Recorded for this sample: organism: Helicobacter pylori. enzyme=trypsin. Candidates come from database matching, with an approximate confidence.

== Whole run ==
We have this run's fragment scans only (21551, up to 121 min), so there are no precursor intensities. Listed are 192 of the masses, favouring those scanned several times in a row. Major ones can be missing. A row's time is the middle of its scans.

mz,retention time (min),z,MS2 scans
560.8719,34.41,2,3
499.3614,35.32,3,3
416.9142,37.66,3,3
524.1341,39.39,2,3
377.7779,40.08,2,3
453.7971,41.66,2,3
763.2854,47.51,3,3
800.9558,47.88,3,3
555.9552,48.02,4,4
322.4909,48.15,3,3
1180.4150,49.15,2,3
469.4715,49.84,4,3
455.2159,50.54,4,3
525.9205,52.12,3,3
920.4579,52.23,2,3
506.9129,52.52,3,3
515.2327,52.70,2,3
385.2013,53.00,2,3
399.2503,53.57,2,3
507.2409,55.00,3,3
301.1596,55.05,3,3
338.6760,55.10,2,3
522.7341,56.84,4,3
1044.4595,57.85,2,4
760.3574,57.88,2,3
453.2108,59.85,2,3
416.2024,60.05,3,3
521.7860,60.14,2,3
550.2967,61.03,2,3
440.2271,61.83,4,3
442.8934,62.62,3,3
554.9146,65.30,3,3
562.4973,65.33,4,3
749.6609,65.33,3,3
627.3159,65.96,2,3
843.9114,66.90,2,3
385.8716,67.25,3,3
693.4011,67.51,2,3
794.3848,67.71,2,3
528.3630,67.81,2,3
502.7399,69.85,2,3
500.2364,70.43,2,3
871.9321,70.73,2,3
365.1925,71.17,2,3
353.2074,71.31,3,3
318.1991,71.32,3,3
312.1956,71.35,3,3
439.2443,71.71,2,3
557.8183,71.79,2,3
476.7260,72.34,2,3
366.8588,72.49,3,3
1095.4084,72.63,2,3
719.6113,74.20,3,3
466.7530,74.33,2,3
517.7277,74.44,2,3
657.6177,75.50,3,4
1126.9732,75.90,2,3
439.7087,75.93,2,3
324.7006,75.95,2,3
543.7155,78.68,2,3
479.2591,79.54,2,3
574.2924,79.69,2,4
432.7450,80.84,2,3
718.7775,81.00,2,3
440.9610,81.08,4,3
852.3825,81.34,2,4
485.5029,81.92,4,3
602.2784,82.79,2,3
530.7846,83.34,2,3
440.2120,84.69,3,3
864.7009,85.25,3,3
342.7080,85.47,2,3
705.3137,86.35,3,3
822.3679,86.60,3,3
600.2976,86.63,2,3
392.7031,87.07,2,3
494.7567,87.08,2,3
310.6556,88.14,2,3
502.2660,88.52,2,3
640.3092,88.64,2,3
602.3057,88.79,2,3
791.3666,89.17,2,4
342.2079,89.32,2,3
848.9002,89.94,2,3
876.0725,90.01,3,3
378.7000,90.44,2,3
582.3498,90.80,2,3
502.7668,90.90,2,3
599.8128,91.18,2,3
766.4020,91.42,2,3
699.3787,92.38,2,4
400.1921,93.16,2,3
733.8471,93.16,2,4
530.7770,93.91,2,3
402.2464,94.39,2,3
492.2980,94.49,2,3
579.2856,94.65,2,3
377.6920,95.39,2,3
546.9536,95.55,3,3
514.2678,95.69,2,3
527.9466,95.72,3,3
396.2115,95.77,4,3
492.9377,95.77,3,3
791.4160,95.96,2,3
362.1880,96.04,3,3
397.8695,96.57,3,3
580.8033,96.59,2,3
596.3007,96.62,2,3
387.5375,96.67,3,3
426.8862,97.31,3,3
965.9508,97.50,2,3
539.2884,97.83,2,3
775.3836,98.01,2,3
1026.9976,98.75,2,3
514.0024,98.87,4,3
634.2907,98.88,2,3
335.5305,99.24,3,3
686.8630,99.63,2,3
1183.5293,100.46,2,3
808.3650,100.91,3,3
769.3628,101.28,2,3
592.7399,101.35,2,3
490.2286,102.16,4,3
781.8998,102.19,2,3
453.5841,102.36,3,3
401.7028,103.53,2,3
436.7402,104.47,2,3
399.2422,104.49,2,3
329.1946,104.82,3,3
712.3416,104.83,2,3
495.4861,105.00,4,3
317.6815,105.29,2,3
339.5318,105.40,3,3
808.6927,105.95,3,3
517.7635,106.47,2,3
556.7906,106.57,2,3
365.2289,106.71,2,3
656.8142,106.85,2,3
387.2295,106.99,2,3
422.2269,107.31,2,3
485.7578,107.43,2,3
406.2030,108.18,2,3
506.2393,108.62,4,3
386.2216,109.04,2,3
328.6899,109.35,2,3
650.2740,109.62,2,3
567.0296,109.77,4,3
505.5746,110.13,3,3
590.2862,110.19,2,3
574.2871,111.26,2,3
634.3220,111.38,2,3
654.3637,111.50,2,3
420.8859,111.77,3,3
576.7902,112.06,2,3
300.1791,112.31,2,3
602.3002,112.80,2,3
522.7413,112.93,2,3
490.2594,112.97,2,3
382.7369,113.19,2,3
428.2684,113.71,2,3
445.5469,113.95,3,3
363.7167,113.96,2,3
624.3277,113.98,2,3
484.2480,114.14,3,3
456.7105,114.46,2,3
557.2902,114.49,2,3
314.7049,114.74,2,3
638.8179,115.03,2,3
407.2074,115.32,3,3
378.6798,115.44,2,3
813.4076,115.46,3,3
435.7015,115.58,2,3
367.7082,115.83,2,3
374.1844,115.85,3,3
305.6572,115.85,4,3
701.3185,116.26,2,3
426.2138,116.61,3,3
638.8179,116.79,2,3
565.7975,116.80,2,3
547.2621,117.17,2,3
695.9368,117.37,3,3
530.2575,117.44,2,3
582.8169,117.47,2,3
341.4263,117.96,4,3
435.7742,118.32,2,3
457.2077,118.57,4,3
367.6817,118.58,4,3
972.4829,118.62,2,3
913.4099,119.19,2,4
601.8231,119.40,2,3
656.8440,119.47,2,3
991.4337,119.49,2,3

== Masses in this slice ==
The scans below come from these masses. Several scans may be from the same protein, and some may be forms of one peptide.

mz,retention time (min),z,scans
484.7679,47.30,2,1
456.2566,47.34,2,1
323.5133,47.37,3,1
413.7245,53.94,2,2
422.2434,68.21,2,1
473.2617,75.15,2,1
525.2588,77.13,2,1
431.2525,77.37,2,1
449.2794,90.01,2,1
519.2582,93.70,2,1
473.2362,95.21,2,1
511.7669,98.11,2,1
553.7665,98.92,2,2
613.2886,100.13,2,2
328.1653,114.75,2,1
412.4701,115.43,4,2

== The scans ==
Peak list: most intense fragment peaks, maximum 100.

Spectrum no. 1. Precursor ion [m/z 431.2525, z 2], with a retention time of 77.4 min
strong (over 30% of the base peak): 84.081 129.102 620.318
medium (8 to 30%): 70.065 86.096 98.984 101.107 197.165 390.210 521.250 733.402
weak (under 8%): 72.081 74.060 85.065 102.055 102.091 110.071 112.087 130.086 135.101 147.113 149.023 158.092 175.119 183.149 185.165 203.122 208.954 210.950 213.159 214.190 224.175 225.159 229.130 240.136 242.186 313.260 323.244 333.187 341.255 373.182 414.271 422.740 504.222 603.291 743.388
Candidates:
- KIVMGSAR (99%)
From: Large ribosomal subunit protein uL11 (rplK, P66052)
Identified fragments:
  72.081 immonium V
  84.081 immonium K-17
  86.096 immonium L/I
  101.107 a1
  112.087 immonium R-17
  158.092 y1-17
  175.119 y1
  185.165 IV-28 internal
  213.159 IV internal
  214.190 a2
  224.175 b2-18
  225.159 b2-17
  229.130 y2-17
  242.186 b2
  313.260 a3
  323.244 b3-18
  333.187 y3
  341.255 b3
  373.182 y4-17
  390.210 y4
  422.740 prec-17^2+
  504.222 y5-17
  521.250 y5
  603.291 y6-17
  620.318 y6
  733.402 y7

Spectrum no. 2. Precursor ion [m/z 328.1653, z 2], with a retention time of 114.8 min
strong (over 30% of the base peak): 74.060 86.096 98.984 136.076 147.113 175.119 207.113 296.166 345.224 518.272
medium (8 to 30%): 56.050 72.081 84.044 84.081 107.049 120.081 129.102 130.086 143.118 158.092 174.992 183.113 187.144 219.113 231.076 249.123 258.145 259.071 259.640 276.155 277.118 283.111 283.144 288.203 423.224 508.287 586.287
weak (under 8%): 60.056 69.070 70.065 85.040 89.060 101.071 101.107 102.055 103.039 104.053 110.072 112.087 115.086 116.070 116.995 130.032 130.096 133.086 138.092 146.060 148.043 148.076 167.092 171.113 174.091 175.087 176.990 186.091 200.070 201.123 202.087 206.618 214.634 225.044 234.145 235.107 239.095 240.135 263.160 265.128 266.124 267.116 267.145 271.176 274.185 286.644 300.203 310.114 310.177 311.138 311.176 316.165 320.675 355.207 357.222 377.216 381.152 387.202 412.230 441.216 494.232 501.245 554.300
Candidates: none found

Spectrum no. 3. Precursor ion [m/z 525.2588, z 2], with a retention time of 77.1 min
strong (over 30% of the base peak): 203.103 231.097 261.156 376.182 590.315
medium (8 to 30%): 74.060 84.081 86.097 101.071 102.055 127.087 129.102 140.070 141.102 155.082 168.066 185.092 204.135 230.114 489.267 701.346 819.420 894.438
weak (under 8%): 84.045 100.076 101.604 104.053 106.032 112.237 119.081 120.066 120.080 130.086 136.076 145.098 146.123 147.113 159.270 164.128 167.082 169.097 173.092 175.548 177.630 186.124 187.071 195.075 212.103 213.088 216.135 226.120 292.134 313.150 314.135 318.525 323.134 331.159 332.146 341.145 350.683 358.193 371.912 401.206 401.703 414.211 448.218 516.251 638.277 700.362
Candidates:
- TETQTID(cam)GK (75%)
From: a variant or close relative of Helicobacter outer membrane protein (HPATCC43504_01426, A0AAD1DCL8), if the peptide is right
Identified fragments:
  74.060 a1
  84.045 immonium E-18
  84.081 immonium K-17
  86.097 immonium L/I
  101.071 immonium Q
  102.055 immonium E
  129.102 y1-18
  130.086 y1-17
  147.113 y1
  186.124 y2-18
  203.103 a2
  204.135 y2
  212.103 TQ-18 internal
  213.088 b2-18
  230.114 TQ internal
  231.097 b2
  313.150 TQT-18 internal
  314.135 b3-18
  331.159 TQT internal
  332.146 b3
  350.683 y6-18^2+
  376.182 y3
  401.206 y7-18^2+
  401.703 y7-17^2+
  489.267 y4
  516.251 prec-18^2+
  590.315 y5
  700.362 y6-18
  701.346 y6-17
  819.420 y7

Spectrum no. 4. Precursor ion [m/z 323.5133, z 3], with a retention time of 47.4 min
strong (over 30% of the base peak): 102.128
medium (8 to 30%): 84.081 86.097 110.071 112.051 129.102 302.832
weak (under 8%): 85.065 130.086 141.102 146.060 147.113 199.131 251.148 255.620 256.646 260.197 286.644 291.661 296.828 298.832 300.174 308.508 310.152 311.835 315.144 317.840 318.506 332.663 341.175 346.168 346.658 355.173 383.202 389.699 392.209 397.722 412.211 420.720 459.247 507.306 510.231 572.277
Candidates:
- K(cam)RDDHLK (40%)
- (cam)-KRDDHLK (20%)
- KRD(cam)DHLK (10%)
- KRDD(cam)HLK (5%)
From: Polyisoprenoid-binding protein (HK440_07125, A0A0J8GYW4), if the peptide is right
Identified fragments under the best match:
  84.081 immonium K-17
  86.097 immonium L/I
  110.071 immonium H
  129.102 y1-18
  130.086 y1-17
  147.113 y1
  199.131 y3^2+
  256.646 y4^2+
  260.197 y2
  286.644 b4^2+
  317.840 prec-17^3+
  346.168 b5-18^2+
  346.658 b5-17^2+
  355.173 b5^2+
  383.202 y6-18^2+
  392.209 y6^2+
  572.277 b4

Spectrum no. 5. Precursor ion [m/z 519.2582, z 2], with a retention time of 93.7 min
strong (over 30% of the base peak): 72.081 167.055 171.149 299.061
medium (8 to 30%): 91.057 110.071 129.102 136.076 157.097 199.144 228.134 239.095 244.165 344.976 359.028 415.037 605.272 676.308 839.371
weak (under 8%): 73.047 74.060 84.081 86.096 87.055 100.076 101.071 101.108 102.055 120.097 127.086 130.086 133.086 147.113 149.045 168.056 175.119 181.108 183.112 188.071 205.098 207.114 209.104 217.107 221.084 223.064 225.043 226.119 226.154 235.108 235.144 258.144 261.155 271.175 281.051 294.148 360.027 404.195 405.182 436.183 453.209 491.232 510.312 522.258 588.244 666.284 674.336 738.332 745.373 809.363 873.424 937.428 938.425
Candidates:
- VVYANSC(cam)PK (99%)
From: DNA gyrase subunit A (gyrA, A0A6S6PEB1)
Identified fragments:
  72.081 immonium V
  84.081 immonium K-17
  87.055 immonium N
  101.108 immonium K
  129.102 y1-18
  130.086 y1-17
  136.076 immonium Y
  147.113 y1
  171.149 a2
  199.144 b2
  226.154 y2-18
  244.165 y2
  404.195 y3
  436.183 YANS internal
  491.232 y4
  588.244 y5-17
  605.272 y5
  676.308 y6
  839.371 y7

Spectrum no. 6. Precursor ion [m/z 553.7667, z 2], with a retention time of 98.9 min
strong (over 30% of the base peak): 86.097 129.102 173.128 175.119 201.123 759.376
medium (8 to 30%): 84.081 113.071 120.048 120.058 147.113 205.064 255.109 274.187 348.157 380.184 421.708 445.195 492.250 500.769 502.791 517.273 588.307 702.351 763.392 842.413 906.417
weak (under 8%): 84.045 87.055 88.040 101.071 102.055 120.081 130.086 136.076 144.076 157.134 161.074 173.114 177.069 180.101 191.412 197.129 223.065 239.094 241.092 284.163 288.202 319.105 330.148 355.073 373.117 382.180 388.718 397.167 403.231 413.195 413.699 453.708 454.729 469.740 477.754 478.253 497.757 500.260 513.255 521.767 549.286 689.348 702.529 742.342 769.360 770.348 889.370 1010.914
Candidates:
- SLM(ox)GNANEVR (99%)
From: Cag pathogenicity island protein (HP0526, Q75XQ3)
Identified fragments:
  84.045 immonium E-18
  86.097 immonium L/I
  87.055 immonium N
  102.055 immonium E
  173.128 a2
  175.119 y1
  177.069 M(ox)G-28 internal
  201.123 b2
  205.064 M(ox)G internal
  274.187 y2
  319.105 M(ox)GN internal
  330.148 b3-18
  348.157 b3
  403.231 y3
  421.708 y8-64^2+
  445.195 y8-17^2+
  453.708 y8^2+
  517.273 y4
  521.767 prec-64^2+
  588.307 y5
  702.351 y6
  742.342 y7-17
  759.376 y7
  842.413 y8-64
  889.370 y8-17
  906.417 y8

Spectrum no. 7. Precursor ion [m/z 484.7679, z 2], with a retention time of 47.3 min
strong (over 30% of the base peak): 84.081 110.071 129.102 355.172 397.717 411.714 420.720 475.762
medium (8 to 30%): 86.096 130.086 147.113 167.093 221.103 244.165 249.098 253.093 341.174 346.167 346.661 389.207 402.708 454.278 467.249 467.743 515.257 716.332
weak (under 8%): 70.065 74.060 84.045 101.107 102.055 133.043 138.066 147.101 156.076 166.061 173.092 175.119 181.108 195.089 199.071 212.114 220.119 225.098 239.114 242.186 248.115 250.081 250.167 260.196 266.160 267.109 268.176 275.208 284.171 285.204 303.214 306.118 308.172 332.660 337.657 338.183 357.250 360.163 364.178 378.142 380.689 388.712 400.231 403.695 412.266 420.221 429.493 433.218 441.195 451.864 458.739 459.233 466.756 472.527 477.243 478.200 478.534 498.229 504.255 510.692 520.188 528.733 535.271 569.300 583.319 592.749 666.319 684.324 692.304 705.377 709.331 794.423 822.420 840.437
Candidates:
- KRDDH(cam)LK (90%)
From: Polyisoprenoid-binding protein (HK440_07125, A0A0J8GYW4)
Identified fragments:
  84.081 immonium K-17
  86.096 immonium L/I
  101.107 a1
  110.071 immonium H
  129.102 y1-18
  130.086 y1-17
  147.113 y1
  242.186 y2-18
  260.196 y2
  268.176 b2-17
  285.204 b2
  308.172 H(cam)L internal
  346.167 b5-18^2+
  346.661 b5-17^2+
  355.172 b5^2+
  400.231 b3
  402.708 b6-18^2+
  411.714 b6^2+
  420.720 y6^2+
  454.278 y3
  475.762 prec-18^2+
  498.229 b4-17
  515.257 b4
  569.300 y4
  666.319 y5-18
  684.324 y5
  692.304 b5-17
  709.331 b5
  794.423 a6
  822.420 b6
  840.437 y6

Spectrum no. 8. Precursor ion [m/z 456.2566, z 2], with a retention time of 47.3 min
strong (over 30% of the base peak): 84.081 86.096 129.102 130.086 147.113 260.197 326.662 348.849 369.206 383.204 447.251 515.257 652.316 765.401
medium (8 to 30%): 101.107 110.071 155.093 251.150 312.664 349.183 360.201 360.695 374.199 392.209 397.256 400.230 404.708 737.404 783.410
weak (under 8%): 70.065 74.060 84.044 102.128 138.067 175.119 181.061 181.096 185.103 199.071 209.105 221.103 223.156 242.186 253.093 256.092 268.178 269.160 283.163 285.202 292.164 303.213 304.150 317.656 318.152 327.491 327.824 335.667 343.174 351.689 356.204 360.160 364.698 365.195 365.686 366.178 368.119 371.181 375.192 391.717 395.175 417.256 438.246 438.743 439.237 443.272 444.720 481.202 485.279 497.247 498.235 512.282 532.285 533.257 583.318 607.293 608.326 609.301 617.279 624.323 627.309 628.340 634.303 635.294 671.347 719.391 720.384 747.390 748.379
Compared with scan 7, the neutral mass is about 57.02 Da lighter. Recurring here: that scan's b2, b3, b4, y1 and y2. Moved by the same mass, divided by the ion's charge: scan 7's b5 to 652.316, b5^2+ to 326.662, b6 to 765.401, b6^2+ to 383.204, y3 to 397.256.
Candidates:
- KRDDHLK (99%)
From: Polyisoprenoid-binding protein (HK440_07125, A0A0J8GYW4)
Identified fragments:
  84.081 immonium K-17
  86.096 immonium L/I
  101.107 a1
  110.071 immonium H
  129.102 y1-18
  130.086 y1-17
  147.113 y1
  223.156 HL-28 internal
  242.186 y2-18
  251.150 HL internal
  253.093 DH internal
  260.197 y2
  268.178 b2-17
  285.202 b2
  317.656 b5-18^2+
  318.152 b5-17^2+
  326.662 b5^2+
  366.178 DHL internal
  368.119 DDH internal
  374.199 b6-18^2+
  383.204 b6^2+
  392.209 y6^2+
  397.256 y3
  400.230 b3
  447.251 prec-18^2+
  481.202 DDHL internal
  497.247 b4-18
  498.235 b4-17
  512.282 y4
  515.257 b4
  609.301 y5-18
  624.323 a5
  627.309 y5
  634.303 b5-18
  635.294 b5-17
  652.316 b5
  737.404 a6
  747.390 b6-18
  748.379 b6-17
  765.401 b6
  783.410 y6

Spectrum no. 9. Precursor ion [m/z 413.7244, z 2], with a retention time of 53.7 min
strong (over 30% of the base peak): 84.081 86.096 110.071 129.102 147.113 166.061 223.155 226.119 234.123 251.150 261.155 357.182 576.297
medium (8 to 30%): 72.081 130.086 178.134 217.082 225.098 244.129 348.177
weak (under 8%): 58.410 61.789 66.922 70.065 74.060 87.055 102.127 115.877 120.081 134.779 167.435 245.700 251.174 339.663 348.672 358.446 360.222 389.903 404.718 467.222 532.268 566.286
Candidates:
- LHSEVNK (95%)
From: Acetyl-coenzyme A synthetase (acsA, O25686)
Identified fragments:
  72.081 immonium V
  84.081 immonium K-17
  86.096 immonium L/I
  87.055 immonium N
  110.071 immonium H
  129.102 y1-18
  130.086 y1-17
  147.113 y1
  217.082 SE internal
  223.155 a2
  225.098 HS internal
  244.129 y2-17
  251.150 b2
  261.155 y2
  348.177 y6-18^2+
  348.672 y6-17^2+
  357.182 y6^2+
  360.222 y3
  404.718 prec-18^2+
  467.222 b4
  566.286 b5
  576.297 y5

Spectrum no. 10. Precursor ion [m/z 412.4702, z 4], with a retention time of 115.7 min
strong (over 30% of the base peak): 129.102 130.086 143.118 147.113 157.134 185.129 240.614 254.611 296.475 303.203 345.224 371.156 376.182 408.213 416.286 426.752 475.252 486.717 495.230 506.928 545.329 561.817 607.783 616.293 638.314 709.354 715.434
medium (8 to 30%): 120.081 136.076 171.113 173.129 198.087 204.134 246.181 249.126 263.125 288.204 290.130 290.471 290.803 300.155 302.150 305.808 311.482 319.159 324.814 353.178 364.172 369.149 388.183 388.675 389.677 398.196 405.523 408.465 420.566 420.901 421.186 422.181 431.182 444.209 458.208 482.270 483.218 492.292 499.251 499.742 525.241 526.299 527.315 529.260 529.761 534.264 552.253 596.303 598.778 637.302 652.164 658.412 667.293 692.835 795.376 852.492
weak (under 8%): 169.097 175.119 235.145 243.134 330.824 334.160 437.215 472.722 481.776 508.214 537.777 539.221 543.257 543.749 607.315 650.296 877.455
Candidates:
- KGSDHAAQHGIELGVK (99%)
From: Helicobacter outer membrane protein (HPATCC43504_01426, A0AAD1DCL8)
Identified fragments:
  129.102 y1-18
  130.086 y1-17
  143.118 GI-28 internal
  147.113 y1
  169.097 b2-17
  171.113 GI internal
  243.134 IE internal
  246.181 y2
  254.611 b5-17^2+
  263.125 b5^2+
  290.130 b6-17^2+
  300.155 GIE internal
  303.203 y3
  311.482 b9^3+
  334.160 b7^2+
  371.156 b4-17
  388.183 b4
  389.677 b8-17^2+
  408.213 prec-17^4+
  408.465 prec-17^4+ iso1
  416.286 y4
  420.566 y12^3+
  420.901 y12^3+ iso1
  426.752 y8^2+
  437.215 HGIE internal
  458.208 b9-17^2+
  481.776 y9-18^2+
  482.270 y9-17^2+
  486.717 b10-17^2+
  495.230 b10^2+
  506.928 y15^3+
  508.214 b5-17
  525.241 b5
  526.299 y10^2+
  527.315 y5-18
  543.257 b11-17^2+
  545.329 y5
  561.817 y11^2+
  607.783 b12-17^2+
  616.293 b12^2+
  650.296 b7-17
  658.412 y6
  692.835 b14-17^2+
  715.434 y7
  795.376 b8
  852.492 y8

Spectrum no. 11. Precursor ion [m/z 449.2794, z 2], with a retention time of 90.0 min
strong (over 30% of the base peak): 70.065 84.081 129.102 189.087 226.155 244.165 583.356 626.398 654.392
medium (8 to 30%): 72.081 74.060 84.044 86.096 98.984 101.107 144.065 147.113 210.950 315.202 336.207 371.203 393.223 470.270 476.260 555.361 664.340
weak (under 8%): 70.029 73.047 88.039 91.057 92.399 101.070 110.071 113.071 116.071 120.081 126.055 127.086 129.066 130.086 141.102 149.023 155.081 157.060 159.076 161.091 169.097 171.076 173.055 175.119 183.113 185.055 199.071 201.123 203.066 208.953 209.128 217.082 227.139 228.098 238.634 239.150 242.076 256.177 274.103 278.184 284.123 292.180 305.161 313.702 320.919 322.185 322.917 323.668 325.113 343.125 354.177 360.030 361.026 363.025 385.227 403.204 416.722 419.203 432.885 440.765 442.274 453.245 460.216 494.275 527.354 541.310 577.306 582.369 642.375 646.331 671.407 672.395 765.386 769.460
Candidates:
- VRDVIAPK (99%)
From: Cyclic dehypoxanthine futalosine synthase (mqnC, A0AB74KMV3)
Identified fragments:
  70.065 immonium P
  72.081 immonium V
  84.081 immonium K-17
  86.096 immonium L/I
  88.039 immonium D
  101.107 immonium K
  129.102 y1-18
  130.086 y1-17
  141.102 AP-28 internal
  147.113 y1
  169.097 AP internal
  226.155 y2-18
  227.139 y2-17
  239.150 b2-17
  244.165 y2
  256.177 b2
  292.180 b5^2+
  315.202 y3
  354.177 b3-17
  371.203 b3
  440.765 prec-17^2+
  442.274 a4
  453.245 b4-17
  470.270 b4
  527.354 y5
  555.361 a5
  583.356 b5
  626.398 a6
  642.375 y6
  654.392 b6

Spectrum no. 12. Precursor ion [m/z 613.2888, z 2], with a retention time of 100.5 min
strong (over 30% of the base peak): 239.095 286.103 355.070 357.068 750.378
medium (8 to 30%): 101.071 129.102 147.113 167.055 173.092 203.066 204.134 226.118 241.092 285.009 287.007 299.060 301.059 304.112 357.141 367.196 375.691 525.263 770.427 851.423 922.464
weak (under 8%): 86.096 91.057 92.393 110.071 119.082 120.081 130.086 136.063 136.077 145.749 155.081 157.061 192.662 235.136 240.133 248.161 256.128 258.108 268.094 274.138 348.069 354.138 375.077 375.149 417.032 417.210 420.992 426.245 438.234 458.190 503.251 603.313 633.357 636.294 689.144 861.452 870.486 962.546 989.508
Candidates:
- SDTATPQSAYGK (99%)
From: Outer membrane protein C (B0X41_01210, A0AB36KHF4)
Identified fragments:
  101.071 immonium Q
  129.102 y1-18
  130.086 y1-17
  136.077 immonium Y
  147.113 y1
  155.081 TA-18 internal
  173.092 TA internal
  203.066 b2
  204.134 y2
  226.118 PQ internal
  256.128 TAT-18 internal
  274.138 TAT internal
  286.103 b3-18
  304.112 b3
  357.141 b4-18
  367.196 y3
  375.149 b4
  375.691 y7^2+
  417.210 y8-18^2+
  438.234 y4
  458.190 b5-18
  503.251 y10-18^2+
  525.263 y5
  636.294 y6-17
  750.378 y7
  851.423 y8
  922.464 y9

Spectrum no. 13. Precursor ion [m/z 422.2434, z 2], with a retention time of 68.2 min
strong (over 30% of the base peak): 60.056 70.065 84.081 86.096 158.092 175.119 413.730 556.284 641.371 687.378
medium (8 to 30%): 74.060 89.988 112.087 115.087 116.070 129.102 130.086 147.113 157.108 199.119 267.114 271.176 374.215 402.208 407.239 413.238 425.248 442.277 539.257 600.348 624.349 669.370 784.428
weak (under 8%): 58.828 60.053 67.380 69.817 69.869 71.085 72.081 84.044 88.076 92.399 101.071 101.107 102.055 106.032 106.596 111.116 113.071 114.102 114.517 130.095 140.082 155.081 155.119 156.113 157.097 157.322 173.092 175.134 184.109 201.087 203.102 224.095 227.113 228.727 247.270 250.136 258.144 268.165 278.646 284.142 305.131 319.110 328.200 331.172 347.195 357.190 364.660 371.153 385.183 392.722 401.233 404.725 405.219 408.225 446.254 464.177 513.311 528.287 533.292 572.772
Candidates:
- RSSAPGLR (99%)
From: Succinyldiaminopimelate transaminase (F7218_07455, A0A7K1P1V2)
Identified fragments:
  70.065 immonium P
  86.096 immonium L/I
  112.087 immonium R-17
  155.081 PG internal
  157.108 y1-18
  158.092 y1-17
  175.119 y1
  227.113 b2-17
  250.136 b5^2+
  268.165 PGL internal
  271.176 y2-17
  278.646 b6^2+
  328.200 y3-17
  331.172 b3
  374.215 a4
  385.183 b4-17
  402.208 b4
  413.238 prec-18^2+
  413.730 prec-17^2+
  425.248 y4-17
  442.277 y4
  513.311 y5
  528.287 a6
  539.257 b6-17
  556.284 b6
  600.348 y6
  641.371 a7
  669.370 b7
  687.378 y7

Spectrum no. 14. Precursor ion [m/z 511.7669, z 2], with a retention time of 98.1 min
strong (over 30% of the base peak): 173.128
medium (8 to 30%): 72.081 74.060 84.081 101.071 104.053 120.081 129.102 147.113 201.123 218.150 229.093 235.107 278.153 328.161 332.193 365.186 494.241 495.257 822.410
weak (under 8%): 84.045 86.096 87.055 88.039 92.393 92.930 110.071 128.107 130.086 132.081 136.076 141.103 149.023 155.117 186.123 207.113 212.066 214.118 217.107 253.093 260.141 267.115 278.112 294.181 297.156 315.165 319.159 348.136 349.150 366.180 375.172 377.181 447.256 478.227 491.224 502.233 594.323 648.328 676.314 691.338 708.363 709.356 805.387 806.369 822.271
Candidates:
- TVNNVYNAK (99%)
From: Helicobacter outer membrane protein (HPATCC43504_01426, A0AAD1DCL8)
Identified fragments:
  72.081 immonium V
  74.060 a1
  84.081 immonium K-17
  87.055 immonium N
  129.102 y1-18
  130.086 y1-17
  136.076 immonium Y
  147.113 y1
  173.128 a2
  186.123 VN-28 internal
  201.123 b2
  214.118 VN internal
  218.150 y2
  229.093 NN internal
  278.112 YN internal
  297.156 b3-18
  315.165 b3
  328.161 VNN internal
  332.193 y3
  349.150 YNA internal
  377.181 NVY internal
  478.227 y4-17
  491.224 NNVY internal
  495.257 y4
  594.323 y5
  691.338 b6
  708.363 y6
  805.387 b7
  822.410 y7

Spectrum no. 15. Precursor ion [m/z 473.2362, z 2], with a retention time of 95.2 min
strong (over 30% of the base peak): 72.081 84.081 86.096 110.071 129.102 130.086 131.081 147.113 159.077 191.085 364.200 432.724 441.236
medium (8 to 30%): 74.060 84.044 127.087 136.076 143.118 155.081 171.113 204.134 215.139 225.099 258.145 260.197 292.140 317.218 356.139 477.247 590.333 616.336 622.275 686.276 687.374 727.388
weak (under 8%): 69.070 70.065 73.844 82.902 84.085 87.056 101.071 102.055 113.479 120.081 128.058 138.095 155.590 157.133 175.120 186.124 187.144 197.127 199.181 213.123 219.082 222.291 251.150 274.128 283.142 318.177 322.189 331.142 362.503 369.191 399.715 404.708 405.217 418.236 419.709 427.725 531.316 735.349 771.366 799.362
Candidates:
- M(ox)AHLC(cam)GIK (99%)
From: Cyclic dehypoxanthine futalosine synthase (mqnC, A0AB74KMV3)
Identified fragments:
  84.081 immonium K-17
  86.096 immonium L/I
  110.071 immonium H
  129.102 y1-18
  130.086 y1-17
  143.118 GI-28 internal
  147.113 y1
  155.081 b2-64
  171.113 GI internal
  191.085 a2
  219.082 b2
  251.150 HL internal
  260.197 y2
  292.140 b3-64
  317.218 y3
  322.189 AHL internal
  331.142 LC(cam)G internal
  356.139 b3
  364.200 y6^2+
  399.715 y7^2+
  441.236 prec-64^2+
  477.247 y4
  590.333 y5
  622.275 b6-64
  686.276 b6
  727.388 y6
  771.366 a7
  799.362 b7

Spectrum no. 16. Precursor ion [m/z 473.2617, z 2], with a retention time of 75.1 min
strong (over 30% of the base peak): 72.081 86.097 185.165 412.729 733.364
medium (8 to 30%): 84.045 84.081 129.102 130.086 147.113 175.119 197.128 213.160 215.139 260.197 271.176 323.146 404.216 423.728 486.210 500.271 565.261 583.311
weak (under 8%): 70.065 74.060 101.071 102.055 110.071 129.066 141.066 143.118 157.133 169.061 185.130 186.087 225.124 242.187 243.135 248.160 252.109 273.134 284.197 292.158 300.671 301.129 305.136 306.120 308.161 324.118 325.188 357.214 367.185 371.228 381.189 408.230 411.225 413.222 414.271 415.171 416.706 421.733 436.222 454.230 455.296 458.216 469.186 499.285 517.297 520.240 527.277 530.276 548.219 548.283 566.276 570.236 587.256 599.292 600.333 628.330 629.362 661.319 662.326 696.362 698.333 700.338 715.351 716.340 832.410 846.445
Candidates:
- VIANHYTK (99%)
From: ATP F0F1 synthase subunit delta (B0X56_00680, A0ABD6QZ29)
Identified fragments:
  72.081 immonium V
  74.060 immonium T
  84.081 immonium K-17
  86.097 immonium L/I
  110.071 immonium H
  129.102 y1-18
  130.086 y1-17
  147.113 y1
  157.133 IA-28 internal
  185.130 IA internal
  185.165 a2
  186.087 AN internal
  213.160 b2
  248.160 y2
  252.109 NH internal
  273.134 HY-28 internal
  284.197 b3
  301.129 HY internal
  323.146 ANH internal
  367.185 y6^2+
  411.225 y3
  415.171 NHY internal
  423.728 y7^2+
  486.210 ANHY internal
  530.276 y4-18
  548.283 y4
  662.326 y5
  715.351 y6-18
  716.340 y6-17
  733.364 y6
  846.445 y7

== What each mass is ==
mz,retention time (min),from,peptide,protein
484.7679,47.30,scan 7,KRDDH(cam)LK,Polyisoprenoid-binding protein (A0A0J8GYW4)
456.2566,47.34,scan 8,KRDDHLK,Polyisoprenoid-binding protein (A0A0J8GYW4)
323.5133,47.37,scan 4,K(cam)RDDHLK (only a guess),"Polyisoprenoid-binding protein (A0A0J8GYW4), if the peptide is right"
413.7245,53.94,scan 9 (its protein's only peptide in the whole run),LHSEVNK,acsA (rests on one peptide)
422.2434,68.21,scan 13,RSSAPGLR,Succinyldiaminopimelate transaminase (A0A7K1P1V2)
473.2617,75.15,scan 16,VIANHYTK,ATP F0F1 synthase subunit delta (A0ABD6QZ29)
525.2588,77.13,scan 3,TETQTID(cam)GK (uncertain),"a variant or close relative of Helicobacter outer membrane protein (A0AAD1DCL8), if the peptide is right"
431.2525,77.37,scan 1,KIVMGSAR,rplK
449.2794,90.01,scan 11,VRDVIAPK,mqnC
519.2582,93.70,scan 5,VVYANSC(cam)PK,gyrA
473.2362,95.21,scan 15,M(ox)AHLC(cam)GIK,mqnC
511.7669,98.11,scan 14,TVNNVYNAK,Helicobacter outer membrane protein (A0AAD1DCL8)
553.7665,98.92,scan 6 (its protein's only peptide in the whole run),SLM(ox)GNANEVR,Cag pathogenicity island protein (Q75XQ3) (rests on one peptide)
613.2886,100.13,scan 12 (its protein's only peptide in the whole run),SDTATPQSAYGK,Outer membrane protein C (A0AB36KHF4) (rests on one peptide)
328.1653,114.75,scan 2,unlabelled,-
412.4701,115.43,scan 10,KGSDHAAQHGIELGVK,Helicobacter outer membrane protein (A0AAD1DCL8)

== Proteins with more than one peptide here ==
- Scans 10 and 14: 2 peptides of Helicobacter outer membrane protein (HPATCC43504_01426, A0AAD1DCL8). These scans cover residues 665-673 and 697-712 of its 744 residues. Scan 3 may belong here too.
- Scans 11 and 15: 2 peptides of Cyclic dehypoxanthine futalosine synthase (mqnC, A0AB74KMV3). These scans cover residues 199-206 and 219-226 of its 383 residues.